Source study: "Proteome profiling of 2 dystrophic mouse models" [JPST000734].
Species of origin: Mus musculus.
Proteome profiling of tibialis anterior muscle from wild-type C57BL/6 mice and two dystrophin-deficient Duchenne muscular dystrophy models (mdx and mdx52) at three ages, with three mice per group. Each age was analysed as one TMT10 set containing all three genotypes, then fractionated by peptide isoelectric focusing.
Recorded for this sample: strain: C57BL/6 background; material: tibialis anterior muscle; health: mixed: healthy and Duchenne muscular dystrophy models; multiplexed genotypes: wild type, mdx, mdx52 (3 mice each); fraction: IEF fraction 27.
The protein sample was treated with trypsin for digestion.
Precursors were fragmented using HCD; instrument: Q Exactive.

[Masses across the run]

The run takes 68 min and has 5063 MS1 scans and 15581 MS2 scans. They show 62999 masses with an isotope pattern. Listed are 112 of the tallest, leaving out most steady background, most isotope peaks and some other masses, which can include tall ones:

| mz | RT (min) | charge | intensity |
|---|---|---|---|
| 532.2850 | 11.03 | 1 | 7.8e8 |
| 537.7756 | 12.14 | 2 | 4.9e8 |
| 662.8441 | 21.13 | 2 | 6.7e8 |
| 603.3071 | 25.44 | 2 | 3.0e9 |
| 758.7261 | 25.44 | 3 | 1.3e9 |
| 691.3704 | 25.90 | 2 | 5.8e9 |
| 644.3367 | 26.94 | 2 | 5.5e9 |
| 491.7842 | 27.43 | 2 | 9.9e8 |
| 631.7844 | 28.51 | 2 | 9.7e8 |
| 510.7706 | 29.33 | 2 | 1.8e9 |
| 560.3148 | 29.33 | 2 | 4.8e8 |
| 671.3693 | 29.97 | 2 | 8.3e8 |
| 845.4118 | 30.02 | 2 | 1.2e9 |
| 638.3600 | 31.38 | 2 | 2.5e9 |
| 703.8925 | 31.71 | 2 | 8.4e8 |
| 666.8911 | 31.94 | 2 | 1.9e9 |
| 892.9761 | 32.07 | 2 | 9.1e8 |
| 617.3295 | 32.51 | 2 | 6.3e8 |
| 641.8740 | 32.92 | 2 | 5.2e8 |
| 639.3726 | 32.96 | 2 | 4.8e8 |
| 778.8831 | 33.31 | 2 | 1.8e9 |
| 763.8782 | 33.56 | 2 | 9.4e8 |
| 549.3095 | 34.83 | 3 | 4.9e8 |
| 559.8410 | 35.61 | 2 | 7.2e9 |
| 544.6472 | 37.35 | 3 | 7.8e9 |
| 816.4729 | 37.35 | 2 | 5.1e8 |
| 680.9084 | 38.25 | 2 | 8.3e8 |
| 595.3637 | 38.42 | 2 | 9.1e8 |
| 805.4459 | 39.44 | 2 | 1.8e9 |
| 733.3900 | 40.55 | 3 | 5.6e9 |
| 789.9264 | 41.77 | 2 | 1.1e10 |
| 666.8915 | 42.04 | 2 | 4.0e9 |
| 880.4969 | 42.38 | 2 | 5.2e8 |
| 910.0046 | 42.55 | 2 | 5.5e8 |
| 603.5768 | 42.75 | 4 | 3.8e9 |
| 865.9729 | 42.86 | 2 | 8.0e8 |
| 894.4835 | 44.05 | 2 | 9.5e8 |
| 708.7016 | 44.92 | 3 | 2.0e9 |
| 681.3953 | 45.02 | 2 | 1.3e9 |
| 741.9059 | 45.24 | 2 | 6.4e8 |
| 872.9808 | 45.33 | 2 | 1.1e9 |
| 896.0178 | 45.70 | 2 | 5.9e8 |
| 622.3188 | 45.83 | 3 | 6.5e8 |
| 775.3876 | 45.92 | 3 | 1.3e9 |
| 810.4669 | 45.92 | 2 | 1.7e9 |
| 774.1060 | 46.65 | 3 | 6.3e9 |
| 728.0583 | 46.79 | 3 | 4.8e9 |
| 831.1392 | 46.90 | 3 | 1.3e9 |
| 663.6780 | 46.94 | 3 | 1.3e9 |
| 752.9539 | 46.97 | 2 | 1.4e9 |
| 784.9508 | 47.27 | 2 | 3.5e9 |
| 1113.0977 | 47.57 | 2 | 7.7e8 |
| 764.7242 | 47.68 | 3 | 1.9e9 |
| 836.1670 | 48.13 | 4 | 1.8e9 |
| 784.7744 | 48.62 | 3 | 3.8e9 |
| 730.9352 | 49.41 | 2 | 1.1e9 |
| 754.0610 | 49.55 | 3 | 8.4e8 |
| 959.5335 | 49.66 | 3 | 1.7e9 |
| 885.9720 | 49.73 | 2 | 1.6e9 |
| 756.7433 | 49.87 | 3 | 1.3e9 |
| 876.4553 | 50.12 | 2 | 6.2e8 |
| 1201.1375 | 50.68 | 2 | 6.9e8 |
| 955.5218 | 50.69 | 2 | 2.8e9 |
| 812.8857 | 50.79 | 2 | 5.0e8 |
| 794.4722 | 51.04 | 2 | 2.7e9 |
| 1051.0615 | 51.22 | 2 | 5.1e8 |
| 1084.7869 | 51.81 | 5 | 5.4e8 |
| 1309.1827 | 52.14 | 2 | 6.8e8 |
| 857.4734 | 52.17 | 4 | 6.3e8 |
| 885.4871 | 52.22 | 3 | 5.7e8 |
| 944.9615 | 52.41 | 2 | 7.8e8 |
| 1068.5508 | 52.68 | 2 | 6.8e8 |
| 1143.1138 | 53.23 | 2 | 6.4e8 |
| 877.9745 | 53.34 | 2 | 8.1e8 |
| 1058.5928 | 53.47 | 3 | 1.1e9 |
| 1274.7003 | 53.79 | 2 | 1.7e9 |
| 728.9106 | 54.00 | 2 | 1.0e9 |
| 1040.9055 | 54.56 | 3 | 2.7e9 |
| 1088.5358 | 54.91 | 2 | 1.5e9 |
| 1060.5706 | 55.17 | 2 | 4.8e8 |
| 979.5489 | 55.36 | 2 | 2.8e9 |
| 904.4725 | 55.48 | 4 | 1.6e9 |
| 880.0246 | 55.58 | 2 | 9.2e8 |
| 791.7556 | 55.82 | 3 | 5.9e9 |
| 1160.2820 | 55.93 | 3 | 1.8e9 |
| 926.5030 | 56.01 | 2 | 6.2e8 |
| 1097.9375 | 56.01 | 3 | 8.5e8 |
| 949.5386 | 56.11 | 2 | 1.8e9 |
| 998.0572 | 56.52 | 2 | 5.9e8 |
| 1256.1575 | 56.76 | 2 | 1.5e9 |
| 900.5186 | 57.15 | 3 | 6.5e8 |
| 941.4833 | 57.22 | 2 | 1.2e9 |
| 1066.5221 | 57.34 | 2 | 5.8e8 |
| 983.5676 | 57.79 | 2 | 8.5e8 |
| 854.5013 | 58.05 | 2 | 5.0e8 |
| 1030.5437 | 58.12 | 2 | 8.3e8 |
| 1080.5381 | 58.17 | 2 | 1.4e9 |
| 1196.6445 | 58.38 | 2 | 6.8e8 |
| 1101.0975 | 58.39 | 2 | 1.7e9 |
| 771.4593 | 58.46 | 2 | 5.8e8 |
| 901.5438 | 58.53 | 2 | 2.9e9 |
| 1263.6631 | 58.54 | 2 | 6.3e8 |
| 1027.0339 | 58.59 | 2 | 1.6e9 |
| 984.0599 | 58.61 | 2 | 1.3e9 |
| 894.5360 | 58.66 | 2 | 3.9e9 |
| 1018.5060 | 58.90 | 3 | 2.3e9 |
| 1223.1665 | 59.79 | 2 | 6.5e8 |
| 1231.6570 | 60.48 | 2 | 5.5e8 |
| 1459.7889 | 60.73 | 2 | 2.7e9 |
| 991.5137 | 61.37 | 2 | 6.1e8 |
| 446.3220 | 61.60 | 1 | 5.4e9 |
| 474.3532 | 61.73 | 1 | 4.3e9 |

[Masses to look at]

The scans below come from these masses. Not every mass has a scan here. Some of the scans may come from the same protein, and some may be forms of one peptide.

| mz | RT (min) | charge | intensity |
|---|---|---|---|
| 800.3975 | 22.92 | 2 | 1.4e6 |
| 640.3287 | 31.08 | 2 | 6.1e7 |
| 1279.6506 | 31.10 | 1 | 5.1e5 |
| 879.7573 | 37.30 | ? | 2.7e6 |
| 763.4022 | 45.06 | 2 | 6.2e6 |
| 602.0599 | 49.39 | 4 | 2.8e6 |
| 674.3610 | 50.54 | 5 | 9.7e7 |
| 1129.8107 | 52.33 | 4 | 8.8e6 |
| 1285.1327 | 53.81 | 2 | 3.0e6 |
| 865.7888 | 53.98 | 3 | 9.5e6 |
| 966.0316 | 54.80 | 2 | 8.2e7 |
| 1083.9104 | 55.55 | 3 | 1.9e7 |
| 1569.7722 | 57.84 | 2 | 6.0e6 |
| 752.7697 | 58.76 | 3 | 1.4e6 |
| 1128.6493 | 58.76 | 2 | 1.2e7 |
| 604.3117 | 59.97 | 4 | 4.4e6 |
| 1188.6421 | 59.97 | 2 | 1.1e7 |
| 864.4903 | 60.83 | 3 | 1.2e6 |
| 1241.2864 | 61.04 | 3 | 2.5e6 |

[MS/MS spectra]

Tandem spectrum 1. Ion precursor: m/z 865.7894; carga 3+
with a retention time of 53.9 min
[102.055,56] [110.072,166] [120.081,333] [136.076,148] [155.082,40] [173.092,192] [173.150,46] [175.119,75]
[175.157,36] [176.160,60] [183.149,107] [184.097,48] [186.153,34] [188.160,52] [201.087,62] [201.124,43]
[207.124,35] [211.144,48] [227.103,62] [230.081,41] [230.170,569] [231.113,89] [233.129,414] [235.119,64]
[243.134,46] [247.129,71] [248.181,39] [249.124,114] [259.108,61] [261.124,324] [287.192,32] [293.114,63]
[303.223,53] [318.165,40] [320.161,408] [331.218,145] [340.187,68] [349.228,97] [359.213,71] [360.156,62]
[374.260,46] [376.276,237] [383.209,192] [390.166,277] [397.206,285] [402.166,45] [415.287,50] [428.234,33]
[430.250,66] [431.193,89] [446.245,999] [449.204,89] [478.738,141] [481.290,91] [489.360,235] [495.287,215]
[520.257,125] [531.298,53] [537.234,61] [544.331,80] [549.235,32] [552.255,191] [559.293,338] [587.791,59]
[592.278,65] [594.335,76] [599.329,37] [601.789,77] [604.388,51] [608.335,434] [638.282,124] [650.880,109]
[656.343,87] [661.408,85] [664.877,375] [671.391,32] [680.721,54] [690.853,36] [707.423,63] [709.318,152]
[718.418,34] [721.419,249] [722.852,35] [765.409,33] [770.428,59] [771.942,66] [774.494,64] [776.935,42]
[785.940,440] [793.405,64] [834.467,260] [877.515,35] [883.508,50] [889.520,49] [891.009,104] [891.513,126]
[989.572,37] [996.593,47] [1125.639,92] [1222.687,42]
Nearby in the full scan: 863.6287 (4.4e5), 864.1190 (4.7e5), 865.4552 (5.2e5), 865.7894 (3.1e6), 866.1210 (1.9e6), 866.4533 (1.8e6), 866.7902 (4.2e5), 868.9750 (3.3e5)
Fragment ions: y_1+ +K[TMT6plex] at 376.276; y_2+ +L at 489.360; y_3+ +D at 604.388; y_4+ +G at 661.408; y_5+ +L at 774.494; y_6+ +D at 889.520; b_1+ +[TMT6plex]-E at 359.213; b_2+ +A at 430.250; b_3+ +E at 559.293; b_4+ +P at 656.343; b_5+ +H at 793.405; b_5++ at 397.206; b_6++ +Y at 478.738; b_7++ +M[Oxidation] at 552.255; b_8++ +V at 601.789; b_10++ +LE at 722.852; a_1+ at 331.218; a_3+ at 531.298; a_5+ at 765.409; imm(E) at 102.055; imm(H) at 110.072; imm(Y) at 136.076; intact tag at 230.170
Plausible peptides:
1. [TMT6plex]-EAEPHYM[Oxidation]VLEYVDLGDLK[TMT6plex] | almost certain
From: Inactive tyrosine-protein kinase 7 (Ptk7, Q8BKG3)

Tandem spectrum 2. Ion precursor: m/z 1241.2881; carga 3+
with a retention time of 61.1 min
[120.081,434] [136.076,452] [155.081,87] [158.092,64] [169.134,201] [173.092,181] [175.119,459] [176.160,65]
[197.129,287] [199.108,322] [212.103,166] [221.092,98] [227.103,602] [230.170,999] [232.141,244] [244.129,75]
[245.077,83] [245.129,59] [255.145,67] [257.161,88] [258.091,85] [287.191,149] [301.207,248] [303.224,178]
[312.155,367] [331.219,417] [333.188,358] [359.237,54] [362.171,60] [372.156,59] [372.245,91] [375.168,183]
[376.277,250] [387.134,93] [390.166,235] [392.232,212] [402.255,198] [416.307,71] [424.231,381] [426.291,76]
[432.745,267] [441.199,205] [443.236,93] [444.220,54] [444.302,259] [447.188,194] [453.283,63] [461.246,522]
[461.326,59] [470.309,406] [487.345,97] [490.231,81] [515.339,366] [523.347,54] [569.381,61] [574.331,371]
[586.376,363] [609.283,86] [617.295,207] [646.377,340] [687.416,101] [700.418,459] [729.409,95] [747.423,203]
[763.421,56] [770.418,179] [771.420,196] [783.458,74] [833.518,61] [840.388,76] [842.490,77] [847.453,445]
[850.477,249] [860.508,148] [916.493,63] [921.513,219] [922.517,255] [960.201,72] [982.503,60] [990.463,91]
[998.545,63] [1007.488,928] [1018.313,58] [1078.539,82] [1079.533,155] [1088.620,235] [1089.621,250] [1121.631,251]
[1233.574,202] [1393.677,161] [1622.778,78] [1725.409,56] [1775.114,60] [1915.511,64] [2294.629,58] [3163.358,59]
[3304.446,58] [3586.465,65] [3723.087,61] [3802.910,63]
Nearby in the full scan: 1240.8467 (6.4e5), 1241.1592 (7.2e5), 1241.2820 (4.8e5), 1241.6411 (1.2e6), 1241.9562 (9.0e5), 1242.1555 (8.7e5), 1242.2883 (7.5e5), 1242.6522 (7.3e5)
Fragment ions: y_1+ +R at 175.119; y_2+ +G at 232.141; y_3+ +T at 333.188; y_4+ +Q at 461.246; y_5+ +L at 574.331; y_6+ +L at 687.416; y_7+ +Y at 850.477; y_8+ +A at 921.513; y_10+ +SI at 1121.631; b_1+ +[TMT6plex]-A at 301.207; b_2+ +T at 402.255; b_3+ +I at 515.339; b_4+ +A at 586.376; b_5+ +N at 700.418; b_6+ +M[Oxidation] at 847.453; b_7+ +C[Carbamidomethyl] at 1007.488; b_9+ +PE at 1233.574; y_1-NH3+ at 158.092; y_4-H2O+ at 443.236; y_4-NH3+ at 444.220; b_6-CH4SO+ at 783.458; b_7-NH3+ at 990.463; a_3+ at 487.345; internal ATA at 244.129; internal PVD at 312.155; internal PEY-H2O at 372.156; internal C[Carbamidomethyl]PE at 387.134; internal PEY at 390.166; internal PVDE at 441.199; internal PEYG at 447.188; imm(F) at 120.081; imm(Y) at 136.076; intact tag at 230.170; y_8+ M+1 at 922.517
Plausible peptides:
1. [TMT6plex]-ATIANM[Oxidation]C[Carbamidomethyl]PEYGATAAFFPVDEVSIAYLLQTGR | almost certain
From: Cytoplasmic aconitate hydratase (Aco1, P28271)

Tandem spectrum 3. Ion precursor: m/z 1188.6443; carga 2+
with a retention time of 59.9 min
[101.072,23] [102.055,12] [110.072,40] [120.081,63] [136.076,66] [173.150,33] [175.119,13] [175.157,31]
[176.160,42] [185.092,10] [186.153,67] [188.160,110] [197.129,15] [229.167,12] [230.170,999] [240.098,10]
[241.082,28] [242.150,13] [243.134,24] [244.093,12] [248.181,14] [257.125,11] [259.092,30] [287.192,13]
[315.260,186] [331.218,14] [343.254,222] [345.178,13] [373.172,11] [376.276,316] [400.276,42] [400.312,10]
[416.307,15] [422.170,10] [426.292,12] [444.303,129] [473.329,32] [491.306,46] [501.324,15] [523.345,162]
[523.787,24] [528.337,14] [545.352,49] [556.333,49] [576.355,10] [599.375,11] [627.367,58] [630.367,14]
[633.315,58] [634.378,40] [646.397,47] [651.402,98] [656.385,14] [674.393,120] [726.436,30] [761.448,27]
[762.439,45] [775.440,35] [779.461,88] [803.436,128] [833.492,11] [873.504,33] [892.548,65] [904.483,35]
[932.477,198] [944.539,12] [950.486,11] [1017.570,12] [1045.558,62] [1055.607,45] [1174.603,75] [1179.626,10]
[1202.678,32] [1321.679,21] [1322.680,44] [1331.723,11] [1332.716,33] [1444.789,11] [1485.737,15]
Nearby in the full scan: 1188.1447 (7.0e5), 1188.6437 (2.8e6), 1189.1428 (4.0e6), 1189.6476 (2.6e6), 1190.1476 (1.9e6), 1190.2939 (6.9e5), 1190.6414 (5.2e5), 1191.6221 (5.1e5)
Fragment ions: y_1+ +K[TMT6plex] at 376.276; y_2+ +F at 523.345; y_3+ +Q at 651.402; y_4+ +Q at 779.461; y_5+ +I at 892.548; y_6+ +Y at 1055.607; y_7+ +F at 1202.678; y_8+ +E at 1331.723; b_1+ +[TMT6plex]-I at 343.254; b_2+ +T at 444.303; b_3+ +T at 545.352; b_4+ +E at 674.393; b_5+ +E at 803.436; b_6+ +E at 932.477; b_7+ +I at 1045.558; b_8+ +E at 1174.603; b_9+ +F at 1321.679; y_3-NH3+ at 634.378; y_4-H2O+ at 761.448; y_4-NH3+ at 762.439; b_2-H2O+ at 426.292; b_4-H2O+ at 656.385; a_1+ at 315.260; a_2+ at 416.307; a_4+ at 646.397; a_5+ at 775.440; a_6+ at 904.483; a_7+ at 1017.570; p-H2O++ at 1179.626; internal EE-H2O at 241.082; internal IQ at 242.150; internal EI at 243.134; internal QQ at 257.125; internal EE at 259.092; imm(Q) at 101.072; imm(E) at 102.055; imm(F) at 120.081; imm(Y) at 136.076; intact tag at 230.170
Plausible peptides:
1. [TMT6plex]-ITTEEEIEFYIQQFK[TMT6plex] | almost certain
From: Bifunctional epoxide hydrolase 2 (Ephx2, P34914)

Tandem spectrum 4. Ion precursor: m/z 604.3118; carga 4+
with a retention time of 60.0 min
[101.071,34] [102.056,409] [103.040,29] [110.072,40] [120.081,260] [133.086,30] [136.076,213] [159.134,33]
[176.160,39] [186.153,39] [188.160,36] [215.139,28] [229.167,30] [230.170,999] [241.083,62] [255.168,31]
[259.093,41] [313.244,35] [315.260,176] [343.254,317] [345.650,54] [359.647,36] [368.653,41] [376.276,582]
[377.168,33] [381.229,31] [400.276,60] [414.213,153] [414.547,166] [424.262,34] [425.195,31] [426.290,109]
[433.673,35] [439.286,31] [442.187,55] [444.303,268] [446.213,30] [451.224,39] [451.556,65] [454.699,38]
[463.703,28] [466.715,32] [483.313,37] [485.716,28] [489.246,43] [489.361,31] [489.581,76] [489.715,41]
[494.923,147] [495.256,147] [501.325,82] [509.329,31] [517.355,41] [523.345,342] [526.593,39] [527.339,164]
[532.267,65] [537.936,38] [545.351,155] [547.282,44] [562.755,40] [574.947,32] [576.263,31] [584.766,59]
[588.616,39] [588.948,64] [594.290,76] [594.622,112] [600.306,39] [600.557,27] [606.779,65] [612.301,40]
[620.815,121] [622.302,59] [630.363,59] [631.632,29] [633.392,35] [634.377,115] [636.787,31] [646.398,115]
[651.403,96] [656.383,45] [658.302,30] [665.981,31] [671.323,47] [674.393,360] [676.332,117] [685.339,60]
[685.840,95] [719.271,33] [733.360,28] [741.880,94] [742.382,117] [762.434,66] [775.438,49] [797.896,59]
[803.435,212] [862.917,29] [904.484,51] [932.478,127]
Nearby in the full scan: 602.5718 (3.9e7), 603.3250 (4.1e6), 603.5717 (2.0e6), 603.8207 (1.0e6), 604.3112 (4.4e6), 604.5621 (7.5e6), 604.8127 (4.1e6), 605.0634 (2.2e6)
Fragment ions: none
Plausible peptides: unassigned

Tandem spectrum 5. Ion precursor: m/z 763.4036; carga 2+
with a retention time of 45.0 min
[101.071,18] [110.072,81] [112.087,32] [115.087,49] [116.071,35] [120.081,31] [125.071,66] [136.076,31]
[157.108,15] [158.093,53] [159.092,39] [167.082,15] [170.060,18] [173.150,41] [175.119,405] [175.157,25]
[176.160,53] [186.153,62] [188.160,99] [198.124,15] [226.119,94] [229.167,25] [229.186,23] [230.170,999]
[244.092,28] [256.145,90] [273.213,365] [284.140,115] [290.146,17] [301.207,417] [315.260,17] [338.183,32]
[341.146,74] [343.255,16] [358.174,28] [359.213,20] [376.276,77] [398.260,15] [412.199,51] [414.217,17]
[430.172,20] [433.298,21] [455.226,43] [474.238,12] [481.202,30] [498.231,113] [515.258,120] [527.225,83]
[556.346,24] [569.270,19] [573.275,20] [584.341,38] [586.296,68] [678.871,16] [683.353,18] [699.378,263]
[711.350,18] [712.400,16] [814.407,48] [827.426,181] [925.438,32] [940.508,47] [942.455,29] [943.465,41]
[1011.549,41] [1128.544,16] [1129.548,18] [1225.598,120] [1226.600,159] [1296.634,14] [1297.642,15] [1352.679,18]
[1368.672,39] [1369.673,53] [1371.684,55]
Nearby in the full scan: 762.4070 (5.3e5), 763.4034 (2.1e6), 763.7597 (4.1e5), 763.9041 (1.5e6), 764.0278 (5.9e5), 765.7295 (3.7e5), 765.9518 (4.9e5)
Fragment ions: y_1+ +R at 175.119; y_2+ +D at 290.146; y_4+ +PQ at 515.258; y_5+ +A at 586.296; y_6+ +L at 699.378; y_7+ +D at 814.407; y_9+ +WQ at 1128.544; y_10+ +P at 1225.598; b_1+ +[TMT6plex]-A at 301.207; b_2+ +P at 398.260; b_3+ +W at 584.341; b_4+ +Q at 712.400; b_5+ +D at 827.426; b_6+ +L at 940.508; b_7+ +A at 1011.549; y_1-H2O+ at 157.108; y_1-NH3+ at 158.093; y_4-NH3+ at 498.231; y_5-NH3+ at 569.270; y_8-NH3+ at 925.438; a_1+ at 273.213; a_3+ at 556.346; internal PQ-CO at 198.124; internal PQ at 226.119; internal QD at 244.092; internal PW-CO at 256.145; internal PW at 284.140; internal PQD at 341.146; internal PWQ at 412.199; internal WQD at 430.172; internal PWQD at 527.225; internal PWQDLA at 711.350; imm(Q) at 101.071; imm(R-NH3) at 112.087; imm(W) at 159.092; intact tag at 230.170; y_9+ M+1 at 1129.548; y_10+ M+1 at 1226.600
Plausible peptides:
1. [TMT6plex]-APWQDLAPQDR | almost certain
From: Uncharacterized protein C15orf61 homolog (Q0VG49)

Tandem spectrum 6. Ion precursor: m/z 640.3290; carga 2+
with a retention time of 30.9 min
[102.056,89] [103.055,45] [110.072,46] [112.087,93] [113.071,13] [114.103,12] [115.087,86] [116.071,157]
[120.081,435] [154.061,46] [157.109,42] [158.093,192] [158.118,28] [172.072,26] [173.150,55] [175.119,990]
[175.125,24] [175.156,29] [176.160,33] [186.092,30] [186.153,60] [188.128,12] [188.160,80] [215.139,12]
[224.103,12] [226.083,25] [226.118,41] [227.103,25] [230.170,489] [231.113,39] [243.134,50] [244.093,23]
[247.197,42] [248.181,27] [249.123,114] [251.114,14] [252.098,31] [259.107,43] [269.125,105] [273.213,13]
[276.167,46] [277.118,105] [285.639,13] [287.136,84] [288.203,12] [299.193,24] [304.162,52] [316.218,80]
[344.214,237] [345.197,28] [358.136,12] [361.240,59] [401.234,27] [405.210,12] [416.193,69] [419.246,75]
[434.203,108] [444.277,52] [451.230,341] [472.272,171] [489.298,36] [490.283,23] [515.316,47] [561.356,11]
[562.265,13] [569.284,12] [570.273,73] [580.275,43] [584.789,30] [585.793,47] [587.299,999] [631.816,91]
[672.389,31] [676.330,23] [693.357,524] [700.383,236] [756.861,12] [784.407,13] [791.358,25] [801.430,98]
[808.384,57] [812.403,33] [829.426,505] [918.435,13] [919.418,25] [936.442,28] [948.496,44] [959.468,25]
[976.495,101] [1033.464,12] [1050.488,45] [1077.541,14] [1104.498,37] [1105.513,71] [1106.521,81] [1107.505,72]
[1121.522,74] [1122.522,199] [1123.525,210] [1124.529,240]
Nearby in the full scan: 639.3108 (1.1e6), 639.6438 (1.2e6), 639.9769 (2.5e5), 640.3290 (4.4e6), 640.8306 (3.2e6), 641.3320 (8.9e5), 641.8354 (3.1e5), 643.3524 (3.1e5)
Fragment ions: y_1+ +R at 175.119; y_2+ +E at 304.162; y_3+ +F at 451.230; y_4+ +E at 580.275; y_5+ +L at 693.357; y_6+ +D at 808.384; y_7+ +Q at 936.442; b_1+ +[TMT6plex]-N at 344.214; b_2+ +Q at 472.272; b_3+ +D at 587.299; b_4+ +L at 700.383; b_5+ +E at 829.426; b_6+ +F at 976.495; y_1-H2O+ at 157.109; y_1-NH3+ at 158.093; y_2-NH3+ at 287.136; y_3-NH3+ at 434.203; y_4-H2O+ at 562.265; y_5-NH3+ at 676.330; y_6-NH3+ at 791.358; y_7-H2O+ at 918.435; y_7-NH3+ at 919.418; b_3-H2O+ at 569.284; b_3-NH3+ at 570.273; b_5-NH3+ at 812.403; b_6-NH3+ at 959.468; a_1+ at 316.218; a_2+ at 444.277; a_4+ at 672.389; a_5+ at 801.430; a_6+ at 948.496; p-NH3++ at 631.816; internal LE-CO at 215.139; internal LE at 243.134; internal QD at 244.093; internal EF-CO at 249.123; internal EF-H2O at 259.107; internal EF at 277.118; imm(E) at 102.056; imm(R-NH3) at 112.087; imm(F) at 120.081; intact tag at 230.170
Plausible peptides:
1. [TMT6plex]-NQDLEFER | almost certain
From: Cytoplasmic aconitate hydratase (Aco1, P28271)

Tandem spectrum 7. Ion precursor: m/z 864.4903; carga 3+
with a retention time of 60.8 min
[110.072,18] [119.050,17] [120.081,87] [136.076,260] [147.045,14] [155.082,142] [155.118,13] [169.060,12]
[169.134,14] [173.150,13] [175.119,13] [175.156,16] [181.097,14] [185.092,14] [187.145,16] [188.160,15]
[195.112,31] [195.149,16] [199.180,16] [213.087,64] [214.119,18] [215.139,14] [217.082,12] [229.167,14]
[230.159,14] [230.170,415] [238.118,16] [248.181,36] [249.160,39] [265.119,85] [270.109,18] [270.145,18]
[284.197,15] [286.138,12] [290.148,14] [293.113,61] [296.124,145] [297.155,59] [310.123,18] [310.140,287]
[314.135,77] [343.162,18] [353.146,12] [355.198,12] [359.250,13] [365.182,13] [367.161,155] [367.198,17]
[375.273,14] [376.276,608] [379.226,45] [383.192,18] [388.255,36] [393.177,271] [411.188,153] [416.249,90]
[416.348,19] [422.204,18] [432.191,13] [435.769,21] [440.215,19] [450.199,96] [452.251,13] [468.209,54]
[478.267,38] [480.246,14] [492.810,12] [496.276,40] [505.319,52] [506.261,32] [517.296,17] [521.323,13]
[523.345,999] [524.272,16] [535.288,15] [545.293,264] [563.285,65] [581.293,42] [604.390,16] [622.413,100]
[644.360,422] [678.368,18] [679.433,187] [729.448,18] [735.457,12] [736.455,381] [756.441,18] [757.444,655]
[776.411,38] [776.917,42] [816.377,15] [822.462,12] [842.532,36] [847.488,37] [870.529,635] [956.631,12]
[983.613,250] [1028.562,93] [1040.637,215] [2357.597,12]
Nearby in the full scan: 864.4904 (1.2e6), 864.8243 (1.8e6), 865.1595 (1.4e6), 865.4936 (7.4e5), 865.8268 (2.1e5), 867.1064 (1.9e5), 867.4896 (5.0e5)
Fragment ions: y_1+ +K[TMT6plex] at 376.276; y_2+ +F at 523.345; y_3+ +V at 622.413; y_4+ +G at 679.433; y_5+ +G at 736.455; y_7+ +YE at 1028.562; y_12++ at 776.411; b_1+ +[TMT6plex]-W at 416.249; b_2+ +E at 545.293; b_3+ +V at 644.360; b_4+ +L at 757.444; b_5+ +I at 870.529; b_6+ +I at 983.613; b_7+ +G at 1040.637; y_1-NH3+ at 359.250; y_6-H2O+ at 847.488; a_1+ at 388.255; a_2+ at 517.296; a_4+ at 729.448; a_5+ at 842.532; internal GP at 155.082; internal PD-CO at 185.092; internal TL-CO at 187.145; internal PP at 195.112; internal PD at 213.087; internal GGV at 214.119; internal TL at 215.139; internal DT at 217.082; internal YE-CO at 265.119; internal IIG at 284.197; internal YE at 293.113; internal PDT-H2O at 296.124; internal PPD at 310.140; internal PDT at 314.135; internal EGGV at 343.162; internal GPPD at 367.161; internal PPDT at 411.188; internal PPDTL at 524.272; imm(F) at 120.081; imm(Y) at 136.076; intact tag at 230.170; y_12++ M+1 at 776.917
Plausible peptides:
1. [TMT6plex]-WEVLIIGPPDTLYEGGVFK[TMT6plex] | almost certain
From: Ubiquitin-conjugating enzyme E2 G1 (Ube2g1, P62254)

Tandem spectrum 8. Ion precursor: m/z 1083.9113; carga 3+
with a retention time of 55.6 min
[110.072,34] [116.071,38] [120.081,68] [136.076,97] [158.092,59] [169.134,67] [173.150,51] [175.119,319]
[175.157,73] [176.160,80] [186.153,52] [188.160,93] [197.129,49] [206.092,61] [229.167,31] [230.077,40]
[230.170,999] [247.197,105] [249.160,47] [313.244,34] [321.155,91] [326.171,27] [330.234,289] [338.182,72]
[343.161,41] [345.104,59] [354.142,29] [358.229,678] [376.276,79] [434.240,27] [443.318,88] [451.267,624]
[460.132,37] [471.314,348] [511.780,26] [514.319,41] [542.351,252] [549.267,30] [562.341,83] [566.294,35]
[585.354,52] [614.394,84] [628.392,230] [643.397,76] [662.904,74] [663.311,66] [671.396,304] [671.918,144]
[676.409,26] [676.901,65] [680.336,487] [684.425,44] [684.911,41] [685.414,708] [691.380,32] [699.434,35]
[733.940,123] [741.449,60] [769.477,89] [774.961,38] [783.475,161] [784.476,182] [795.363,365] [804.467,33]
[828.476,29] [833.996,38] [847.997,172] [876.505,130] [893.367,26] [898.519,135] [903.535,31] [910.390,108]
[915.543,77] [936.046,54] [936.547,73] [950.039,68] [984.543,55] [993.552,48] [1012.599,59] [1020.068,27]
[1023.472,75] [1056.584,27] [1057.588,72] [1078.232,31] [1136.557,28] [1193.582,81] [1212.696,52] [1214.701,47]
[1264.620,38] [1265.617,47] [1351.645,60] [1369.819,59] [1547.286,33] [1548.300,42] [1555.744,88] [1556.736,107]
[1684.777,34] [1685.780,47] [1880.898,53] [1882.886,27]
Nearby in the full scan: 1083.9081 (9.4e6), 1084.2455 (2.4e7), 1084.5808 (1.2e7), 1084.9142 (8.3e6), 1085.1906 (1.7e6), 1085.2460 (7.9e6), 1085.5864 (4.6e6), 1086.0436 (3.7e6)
Fragment ions: y_1+ +R at 175.119; y_2+ +Y at 338.182; y_3+ +L at 451.267; y_4+ +D at 566.294; y_5+ +N at 680.336; y_6+ +D at 795.363; y_7+ +D at 910.390; y_8+ +I at 1023.472; y_9+ +L at 1136.557; y_10+ +G at 1193.582; y_11+ +A at 1264.620; y_12+ +S at 1351.645; y_14+ +GF at 1555.744; y_15+ +E at 1684.777; y_17+ +PV at 1880.898; b_1+ +[TMT6plex]-Q at 358.229; b_2+ +L at 471.314; b_3+ +A at 542.351; b_4+ +E at 671.396; b_5+ +L at 784.476; b_6+ +N at 898.519; b_7++ +K[TMT6plex] at 628.392; b_8+ +N at 1369.819; b_8++ at 685.414; b_9++ +P at 733.940; b_10++ +V at 783.475; b_11++ +E at 847.997; b_12++ +G at 876.505; b_13++ +F at 950.039; b_14++ +S at 993.552; b_16++ +AG at 1057.588; y_1-NH3+ at 158.092; y_2-NH3+ at 321.155; y_3-NH3+ at 434.240; y_4-NH3+ at 549.267; y_5-NH3+ at 663.311; y_7-NH3+ at 893.367; b_8-H2O++ at 676.409; b_8-NH3++ at 676.901; b_10-NH3++ at 774.961; b_14-H2O++ at 984.543; b_15-H2O++ at 1020.068; a_1+ at 330.234; a_2+ at 443.318; a_4+ at 643.397; p-NH3+++ at 1078.232; internal PV-CO at 169.134; internal PV at 197.129; internal DN at 230.077; internal PVE at 326.171; internal NDL at 343.161; internal DDN at 345.104; internal DDND at 460.132; internal LNK[TMT6plex]N at 699.434; imm(F) at 120.081; imm(Y) at 136.076; intact tag at 230.170; y_11+ M+1 at 1265.617; y_14+ M+1 at 1556.736; y_15+ M+1 at 1685.780
Plausible peptides:
1. [TMT6plex]-QLAELNK[TMT6plex]NPVEGFSAGLIDDNDLYR | almost certain
From: Ubiquitin-conjugating enzyme E2 G1 (Ube2g1, P62254)

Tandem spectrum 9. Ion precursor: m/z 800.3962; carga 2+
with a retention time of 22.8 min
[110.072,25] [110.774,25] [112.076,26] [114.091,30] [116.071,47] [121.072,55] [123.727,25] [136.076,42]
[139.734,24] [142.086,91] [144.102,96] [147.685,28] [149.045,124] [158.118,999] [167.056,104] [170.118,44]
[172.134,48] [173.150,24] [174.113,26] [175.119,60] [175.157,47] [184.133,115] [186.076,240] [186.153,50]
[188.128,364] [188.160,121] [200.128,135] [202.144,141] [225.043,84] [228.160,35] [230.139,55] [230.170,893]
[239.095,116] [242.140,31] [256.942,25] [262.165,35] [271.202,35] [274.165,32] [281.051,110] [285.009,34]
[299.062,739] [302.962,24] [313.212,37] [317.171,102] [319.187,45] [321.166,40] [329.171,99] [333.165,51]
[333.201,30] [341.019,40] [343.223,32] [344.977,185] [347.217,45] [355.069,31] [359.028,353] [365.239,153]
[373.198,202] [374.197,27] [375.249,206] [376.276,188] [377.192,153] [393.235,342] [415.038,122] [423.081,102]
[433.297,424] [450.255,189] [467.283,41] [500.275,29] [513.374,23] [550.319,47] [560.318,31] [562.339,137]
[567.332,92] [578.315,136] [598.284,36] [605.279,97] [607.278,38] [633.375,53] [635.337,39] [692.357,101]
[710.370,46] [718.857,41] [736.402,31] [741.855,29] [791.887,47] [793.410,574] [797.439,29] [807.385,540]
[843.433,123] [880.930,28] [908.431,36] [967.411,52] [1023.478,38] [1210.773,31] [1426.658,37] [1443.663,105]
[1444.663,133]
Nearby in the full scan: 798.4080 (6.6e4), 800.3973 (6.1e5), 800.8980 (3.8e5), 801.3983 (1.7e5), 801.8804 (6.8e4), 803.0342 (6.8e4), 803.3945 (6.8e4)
Fragment ions: y_1+ +K[TMT6plex] at 376.276; y_2+ +G at 433.297; y_3+ +E at 562.339; y_4+ +A at 633.375; y_5+ +C[Carbamidomethyl] at 793.410; y_6+ +N[Deamidated] at 908.431; b_1+ +[TMT6plex]-Y at 393.235; b_2+ +G at 450.255; b_3+ +Q at 578.315; b_4+ +G at 635.337; b_5+ +G at 692.357; b_6+ +N[Deamidated] at 807.385; b_7+ +C[Carbamidomethyl] at 967.411; a_1+ at 365.239; a_3+ at 550.319; p-NH3++ at 791.887; imm(Y) at 136.076; intact tag at 230.170
Plausible peptides:
1. [TMT6plex]-YGQGGN[Deamidated]C[Carbamidomethyl]AEGK[TMT6plex] | almost certain
From: Secernin-3 (Scrn3, Q3TMH2)

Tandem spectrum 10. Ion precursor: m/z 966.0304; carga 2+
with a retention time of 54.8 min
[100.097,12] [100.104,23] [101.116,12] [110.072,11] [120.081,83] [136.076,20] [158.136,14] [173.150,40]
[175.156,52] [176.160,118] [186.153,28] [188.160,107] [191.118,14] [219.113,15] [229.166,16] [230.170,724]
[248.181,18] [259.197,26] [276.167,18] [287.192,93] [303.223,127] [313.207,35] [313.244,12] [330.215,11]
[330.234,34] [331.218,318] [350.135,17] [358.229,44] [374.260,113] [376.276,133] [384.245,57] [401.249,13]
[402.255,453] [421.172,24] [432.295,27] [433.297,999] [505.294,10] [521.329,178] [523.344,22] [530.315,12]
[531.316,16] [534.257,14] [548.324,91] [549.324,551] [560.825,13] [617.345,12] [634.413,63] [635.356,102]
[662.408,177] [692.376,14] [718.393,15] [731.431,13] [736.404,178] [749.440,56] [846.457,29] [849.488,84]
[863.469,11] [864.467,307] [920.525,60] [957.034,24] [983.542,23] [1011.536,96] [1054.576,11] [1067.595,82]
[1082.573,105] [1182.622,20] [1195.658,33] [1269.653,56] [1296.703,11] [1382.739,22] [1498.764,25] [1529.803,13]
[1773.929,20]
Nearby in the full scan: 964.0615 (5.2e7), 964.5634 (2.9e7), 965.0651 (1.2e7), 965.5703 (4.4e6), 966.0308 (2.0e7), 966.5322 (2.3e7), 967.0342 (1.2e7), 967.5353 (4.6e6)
Fragment ions: y_1+ +K[TMT6plex] at 376.276; y_2+ +G at 433.297; y_3+ +D at 548.324; y_4+ +S at 635.356; y_5+ +T at 736.404; y_6+ +I at 849.488; y_7+ +A at 920.525; y_8+ +F at 1067.595; y_9+ +D at 1182.622; y_10+ +S at 1269.653; y_11+ +I at 1382.739; y_12+ +F at 1529.803; b_1+ +[TMT6plex]-T at 331.218; b_2+ +A at 402.255; b_3+ +F at 549.324; b_4+ +I at 662.408; b_5+ +S at 749.440; b_6+ +D at 864.467; b_7+ +F at 1011.536; b_8+ +A at 1082.573; b_9+ +I at 1195.658; b_10+ +T at 1296.703; b_12+ +SD at 1498.764; y_3-H2O+ at 530.315; y_4-H2O+ at 617.345; y_5-H2O+ at 718.393; b_2-H2O+ at 384.245; b_3-H2O+ at 531.316; b_5-H2O+ at 731.431; b_6-H2O+ at 846.457; a_1+ at 303.223; a_2+ at 374.260; a_3+ at 521.329; a_4+ at 634.413; a_7+ at 983.542; a_8+ at 1054.576; p-H2O++ at 957.034; internal AF-CO at 191.118; internal AF at 219.113; internal SDF at 350.135; internal SDFA at 421.172; imm(F) at 120.081; intact tag at 230.170
Plausible peptides:
1. [TMT6plex]-TAFISDFAITSDGK[TMT6plex] | almost certain
From: Inter-alpha-trypsin inhibitor heavy chain H1 (Itih1, Q61702)

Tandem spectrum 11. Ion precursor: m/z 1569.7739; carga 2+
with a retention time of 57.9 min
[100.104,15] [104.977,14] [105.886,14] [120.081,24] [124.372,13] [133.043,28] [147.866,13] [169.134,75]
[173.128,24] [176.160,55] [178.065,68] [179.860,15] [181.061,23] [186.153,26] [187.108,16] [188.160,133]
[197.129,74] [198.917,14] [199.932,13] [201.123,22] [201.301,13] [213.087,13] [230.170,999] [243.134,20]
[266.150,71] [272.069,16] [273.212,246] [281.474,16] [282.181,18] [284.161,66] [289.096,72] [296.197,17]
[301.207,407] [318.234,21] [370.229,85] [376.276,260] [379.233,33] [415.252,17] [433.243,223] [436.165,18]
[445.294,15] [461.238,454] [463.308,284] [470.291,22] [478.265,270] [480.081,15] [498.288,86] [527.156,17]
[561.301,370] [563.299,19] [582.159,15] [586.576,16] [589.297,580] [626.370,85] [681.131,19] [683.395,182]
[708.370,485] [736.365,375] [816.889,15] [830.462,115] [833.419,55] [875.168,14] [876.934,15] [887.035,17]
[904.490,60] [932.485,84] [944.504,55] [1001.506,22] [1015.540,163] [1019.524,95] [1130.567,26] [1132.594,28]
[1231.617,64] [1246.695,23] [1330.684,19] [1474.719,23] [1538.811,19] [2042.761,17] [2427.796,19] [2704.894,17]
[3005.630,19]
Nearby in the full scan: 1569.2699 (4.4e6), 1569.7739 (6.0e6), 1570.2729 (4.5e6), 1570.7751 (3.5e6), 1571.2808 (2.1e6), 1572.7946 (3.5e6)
Fragment ions: y_1+ +K[TMT6plex] at 376.276; y_2+ +S at 463.308; y_3+ +Y at 626.370; y_4+ +G at 683.395; y_5+ +F at 830.462; y_6+ +N at 944.504; y_7+ +A at 1015.540; y_8+ +D at 1130.567; y_9+ +T at 1231.617; y_10+ +V at 1330.684; b_1+ +[TMT6plex]-A at 301.207; b_2+ +C[Carbamidomethyl] at 461.238; b_3+ +Q at 589.297; b_4+ +F at 736.365; b_5+ +P at 833.419; b_6+ +V at 932.485; b_7+ +S at 1019.524; b_8+ +L at 1132.594; y_2-H2O+ at 445.294; b_7-H2O+ at 1001.506; a_1+ at 273.212; a_2+ at 433.243; a_3+ at 561.301; a_4+ at 708.370; a_6+ at 904.490; internal PV-CO at 169.134; internal SL-CO at 173.128; internal VS at 187.108; internal PV at 197.129; internal SL at 201.123; internal LE at 243.134; internal PVS-H2O at 266.150; internal PVS at 284.161; internal C[Carbamidomethyl]Q at 289.096; internal C[Carbamidomethyl]QF at 436.165; imm(F) at 120.081; imm(C(cam)) at 133.043; intact tag at 230.170
Plausible peptides:
1. [TMT6plex]-AC[Carbamidomethyl]QFPVSLLEEC[Carbamidomethyl]SGVTDANFGYSK[TMT6plex] via the M+1 peak | almost certain
From: Sodium/potassium-transporting ATPase subunit beta-3 (Atp1b3, P97370)

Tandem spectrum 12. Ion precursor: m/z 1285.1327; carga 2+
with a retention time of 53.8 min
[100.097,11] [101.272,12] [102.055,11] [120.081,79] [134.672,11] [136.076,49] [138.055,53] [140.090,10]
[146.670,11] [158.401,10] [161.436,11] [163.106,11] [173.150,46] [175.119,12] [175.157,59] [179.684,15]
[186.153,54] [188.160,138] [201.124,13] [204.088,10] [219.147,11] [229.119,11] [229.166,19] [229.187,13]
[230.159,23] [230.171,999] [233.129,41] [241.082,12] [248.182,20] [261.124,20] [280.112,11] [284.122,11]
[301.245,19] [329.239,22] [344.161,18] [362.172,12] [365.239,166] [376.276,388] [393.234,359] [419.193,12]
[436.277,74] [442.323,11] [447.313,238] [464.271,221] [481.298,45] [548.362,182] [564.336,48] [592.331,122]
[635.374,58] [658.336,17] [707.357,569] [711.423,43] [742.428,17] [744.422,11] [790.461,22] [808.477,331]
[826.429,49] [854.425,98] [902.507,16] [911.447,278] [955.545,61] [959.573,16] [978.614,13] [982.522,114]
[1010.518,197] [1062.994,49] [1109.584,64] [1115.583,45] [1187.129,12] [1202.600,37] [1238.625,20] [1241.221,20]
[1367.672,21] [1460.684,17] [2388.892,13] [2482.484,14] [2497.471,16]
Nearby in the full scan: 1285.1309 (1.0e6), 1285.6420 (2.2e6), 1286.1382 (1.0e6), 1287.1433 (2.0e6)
Fragment ions: y_1+ +K[TMT6plex] at 376.276; y_2+ +A at 447.313; y_3+ +T at 548.362; y_4+ +Y at 711.423; y_5+ +P at 808.477; y_6+ +F at 955.545; y_7+ +C[Carbamidomethyl] at 1115.583; y_8+ +S at 1202.600; y_10+ +EE at 1460.684; b_1+ +[TMT6plex]-Y at 393.234; b_2+ +A at 464.271; b_3+ +Q at 592.331; b_4+ +D at 707.357; b_5+ +F at 854.425; b_6+ +G at 911.447; b_7+ +V at 1010.518; b_8+ +V at 1109.584; b_9+ +E at 1238.625; b_10+ +E at 1367.672; y_5-H2O+ at 790.461; a_1+ at 365.239; a_2+ at 436.277; a_3+ at 564.336; a_5+ at 826.429; a_7+ at 982.522; internal VE-CO at 201.124; internal VE at 229.119; internal PY-CO at 233.129; internal PY at 261.124; internal PYT-H2O at 344.161; internal PYT at 362.172; internal DFGV at 419.193; imm(E) at 102.055; imm(F) at 120.081; imm(Y) at 136.076; intact tag at 230.171
Plausible peptides:
1. [TMT6plex]-YAQDFGVVEESC[Carbamidomethyl]FPYTAK[TMT6plex] | highly likely
From: Dipeptidyl peptidase 1 (Ctsc, P97821)

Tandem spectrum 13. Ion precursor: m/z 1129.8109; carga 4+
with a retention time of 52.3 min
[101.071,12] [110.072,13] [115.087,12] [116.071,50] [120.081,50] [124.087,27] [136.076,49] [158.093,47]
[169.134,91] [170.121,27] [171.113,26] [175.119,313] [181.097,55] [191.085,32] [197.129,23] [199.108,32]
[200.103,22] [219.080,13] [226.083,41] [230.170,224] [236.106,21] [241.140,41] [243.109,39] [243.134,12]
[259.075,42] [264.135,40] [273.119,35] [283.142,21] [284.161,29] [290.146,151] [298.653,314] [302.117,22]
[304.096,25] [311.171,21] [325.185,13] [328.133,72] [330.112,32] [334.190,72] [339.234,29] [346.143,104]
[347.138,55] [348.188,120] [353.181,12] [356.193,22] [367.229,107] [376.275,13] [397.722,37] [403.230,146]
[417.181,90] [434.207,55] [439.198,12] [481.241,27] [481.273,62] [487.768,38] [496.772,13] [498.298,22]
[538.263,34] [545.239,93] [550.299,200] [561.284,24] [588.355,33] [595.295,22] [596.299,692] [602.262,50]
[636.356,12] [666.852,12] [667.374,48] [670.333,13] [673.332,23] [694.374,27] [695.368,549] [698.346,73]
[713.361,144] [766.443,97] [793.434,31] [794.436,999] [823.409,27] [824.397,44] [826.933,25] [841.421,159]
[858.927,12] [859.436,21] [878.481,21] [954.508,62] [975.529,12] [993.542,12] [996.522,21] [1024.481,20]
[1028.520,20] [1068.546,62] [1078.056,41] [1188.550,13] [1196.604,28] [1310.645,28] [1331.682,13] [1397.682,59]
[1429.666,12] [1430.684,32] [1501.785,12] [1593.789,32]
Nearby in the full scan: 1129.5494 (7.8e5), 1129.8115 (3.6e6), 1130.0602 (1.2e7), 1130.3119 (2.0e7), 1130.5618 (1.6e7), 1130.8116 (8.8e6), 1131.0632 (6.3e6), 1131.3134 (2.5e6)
Fragment ions: y_1+ +R at 175.119; y_2+ +D at 290.146; y_3+ +L at 403.230; y_4+ +F at 550.299; y_5+ +Y at 713.361; y_6+ +Q at 841.421; y_7+ +I at 954.508; y_8+ +N at 1068.546; y_9+ +Q at 1196.604; y_10+ +N at 1310.645; y_11+ +S at 1397.682; y_13+ +PV at 1593.789; b_1+ +[TMT6plex]-H at 367.229; b_2+ +N at 481.273; b_2++ at 241.140; b_3+ +D at 596.299; b_3++ at 298.653; b_4+ +V at 695.368; b_4++ at 348.188; b_5+ +V at 794.436; b_5++ at 397.722; b_7++ +PT at 496.772; b_11++ at 698.346; y_1-NH3+ at 158.093; y_2-NH3+ at 273.119; y_6-H2O+ at 823.409; y_6-NH3+ at 824.397; b_7-H2O++ at 487.768; b_8-H2O++ at 561.284; a_1+ at 339.234; a_4+ at 667.374; a_5+ at 766.443; internal VP-CO at 169.134; internal PT-CO at 171.113; internal PT-H2O at 181.097; internal M[Oxidation]A-CO at 191.085; internal VP at 197.129; internal PT at 199.108; internal AQ at 200.103; internal M[Oxidation]A at 219.080; internal NQ at 243.109; internal LE at 243.134; internal PVS at 284.161; internal PTM[Oxidation]-H2O at 328.133; internal PTM[Oxidation] at 346.143; internal M[Oxidation]AQ at 347.138; internal QNI at 356.193; internal PTM[Oxidation]A at 417.181; internal QYF at 439.198; internal PTM[Oxidation]AQ at 545.239; internal PTM[Oxidation]AQG at 602.262; internal YK[TMT6plex]D at 636.356; imm(Q) at 101.071; imm(H) at 110.072; imm(F) at 120.081; imm(Y) at 136.076; intact tag at 230.170
Plausible peptides:
1. [TMT6plex]-HNDVVPTM[Oxidation]AQGVLEYK[TMT6plex]DTYGDDPVSNQNIQYFLDR | almost certain
From: [Pyruvate dehydrogenase (acetyl-transferring)] kinase isozyme 2, mitochondrial (Pdk2, Q9JK42)

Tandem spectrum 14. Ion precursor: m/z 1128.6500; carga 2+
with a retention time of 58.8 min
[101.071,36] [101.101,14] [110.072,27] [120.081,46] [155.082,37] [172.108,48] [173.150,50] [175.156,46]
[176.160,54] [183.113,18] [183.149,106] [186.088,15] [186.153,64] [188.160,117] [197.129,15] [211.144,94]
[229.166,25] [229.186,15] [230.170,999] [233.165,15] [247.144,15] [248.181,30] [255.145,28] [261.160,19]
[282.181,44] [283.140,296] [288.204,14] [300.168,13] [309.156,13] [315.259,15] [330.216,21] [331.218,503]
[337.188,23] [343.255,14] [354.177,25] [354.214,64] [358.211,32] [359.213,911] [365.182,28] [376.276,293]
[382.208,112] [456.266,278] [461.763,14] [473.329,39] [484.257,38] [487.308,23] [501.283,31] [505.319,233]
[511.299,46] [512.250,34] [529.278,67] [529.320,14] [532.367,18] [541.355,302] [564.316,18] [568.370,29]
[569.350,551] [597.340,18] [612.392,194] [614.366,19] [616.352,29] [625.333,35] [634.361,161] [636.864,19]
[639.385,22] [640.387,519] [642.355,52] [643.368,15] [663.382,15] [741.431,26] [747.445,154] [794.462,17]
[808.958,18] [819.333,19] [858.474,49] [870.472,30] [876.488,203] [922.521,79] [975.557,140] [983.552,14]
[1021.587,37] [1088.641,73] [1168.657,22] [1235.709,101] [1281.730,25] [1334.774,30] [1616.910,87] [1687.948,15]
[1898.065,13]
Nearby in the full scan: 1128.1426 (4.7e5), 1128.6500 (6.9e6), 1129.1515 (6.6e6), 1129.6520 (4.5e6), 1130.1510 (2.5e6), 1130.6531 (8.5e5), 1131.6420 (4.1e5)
Fragment ions: y_1+ +K[TMT6plex] at 376.276; y_2+ +E at 505.319; y_3+ +E at 634.361; y_4+ +I at 747.445; y_5+ +E at 876.488; y_6+ +V at 975.557; y_7+ +L at 1088.641; y_8+ +F at 1235.709; y_9+ +V at 1334.774; y_12+ +PGQ at 1616.910; y_12++ at 808.958; y_13+ +A at 1687.948; b_1+ +[TMT6plex]-E at 359.213; b_2+ +P at 456.266; b_3+ +L at 569.350; b_4+ +A at 640.387; b_6+ +PG at 794.462; b_7+ +Q at 922.521; b_8+ +V at 1021.587; b_9+ +F at 1168.657; b_10+ +L at 1281.730; y_2-H2O+ at 487.308; y_3-H2O+ at 616.352; y_5-H2O+ at 858.474; a_1+ at 331.218; a_3+ at 541.355; a_4+ at 612.392; internal PG at 155.082; internal PL-CO at 183.149; internal GQ at 186.088; internal PL at 211.144; internal FL-CO at 233.165; internal VF at 247.144; internal FL at 261.160; internal PLA at 282.181; internal PGQ at 283.140; internal APGQ at 354.177; internal PGQV at 382.208; internal PGQVF at 529.278; internal PLAPGQ at 564.316; imm(Q) at 101.071; imm(F) at 120.081; intact tag at 230.170
Plausible peptides:
1. [TMT6plex]-EPLAPGQVFLVEIEEK[TMT6plex] | almost certain
From: Neuralized-like protein 2 (Neurl2, Q9D0S4)

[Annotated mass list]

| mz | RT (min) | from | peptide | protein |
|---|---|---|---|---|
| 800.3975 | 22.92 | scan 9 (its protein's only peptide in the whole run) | [TMT6plex]-YGQGGN[Deamidated]C[Carbamidomethyl]AEGK[TMT6plex] | Scrn3 (rests on one peptide) |
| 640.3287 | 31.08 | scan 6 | [TMT6plex]-NQDLEFER | Aco1 |
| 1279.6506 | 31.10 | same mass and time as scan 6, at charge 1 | [TMT6plex]-NQDLEFER | Aco1 |
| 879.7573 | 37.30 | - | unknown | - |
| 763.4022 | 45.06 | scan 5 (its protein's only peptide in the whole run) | [TMT6plex]-APWQDLAPQDR | Uncharacterized protein C15orf61 homolog (Q0VG49) (rests on one peptide) |
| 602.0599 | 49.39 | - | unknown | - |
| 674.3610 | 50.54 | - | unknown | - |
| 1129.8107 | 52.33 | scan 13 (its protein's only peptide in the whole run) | [TMT6plex]-HNDVVPTM[Oxidation]AQGVLEYK[TMT6plex]DTYGDDPVSNQNIQYFLDR | Pdk2 (rests on one peptide) |
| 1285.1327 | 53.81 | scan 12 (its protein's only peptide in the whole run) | [TMT6plex]-YAQDFGVVEESC[Carbamidomethyl]FPYTAK[TMT6plex] | Ctsc (rests on one peptide) |
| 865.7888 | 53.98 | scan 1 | [TMT6plex]-EAEPHYM[Oxidation]VLEYVDLGDLK[TMT6plex] | Ptk7 |
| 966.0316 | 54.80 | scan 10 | [TMT6plex]-TAFISDFAITSDGK[TMT6plex] | Itih1 |
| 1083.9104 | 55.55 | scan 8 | [TMT6plex]-QLAELNK[TMT6plex]NPVEGFSAGLIDDNDLYR | Ube2g1 |
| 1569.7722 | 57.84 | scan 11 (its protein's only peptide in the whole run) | [TMT6plex]-AC[Carbamidomethyl]QFPVSLLEEC[Carbamidomethyl]SGVTDANFGYSK[TMT6plex] via the M+1 peak | Atp1b3 (rests on one peptide) |
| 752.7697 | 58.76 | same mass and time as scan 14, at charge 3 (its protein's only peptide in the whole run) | [TMT6plex]-EPLAPGQVFLVEIEEK[TMT6plex] | Neurl2 (rests on one peptide) |
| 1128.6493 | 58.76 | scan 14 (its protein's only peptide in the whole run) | [TMT6plex]-EPLAPGQVFLVEIEEK[TMT6plex] | Neurl2 (rests on one peptide) |
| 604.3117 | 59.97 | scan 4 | unknown | - |
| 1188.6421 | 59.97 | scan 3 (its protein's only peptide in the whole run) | [TMT6plex]-ITTEEEIEFYIQQFK[TMT6plex] | Ephx2 (rests on one peptide) |
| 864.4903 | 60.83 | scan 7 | [TMT6plex]-WEVLIIGPPDTLYEGGVFK[TMT6plex] | Ube2g1 |
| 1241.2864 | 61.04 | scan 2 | [TMT6plex]-ATIANM[Oxidation]C[Carbamidomethyl]PEYGATAAFFPVDEVSIAYLLQTGR | Aco1 |

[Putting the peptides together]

- Scans 2 and 6: 2 peptides of Cytoplasmic aconitate hydratase (Aco1, P28271). These scans cover residues 142-149 and 294-325 of its 889 residues.
- Scans 7 and 8: 2 peptides of Ubiquitin-conjugating enzyme E2 G1 (Ube2g1, P62254). These scans cover residues 13-56 of its 170 residues.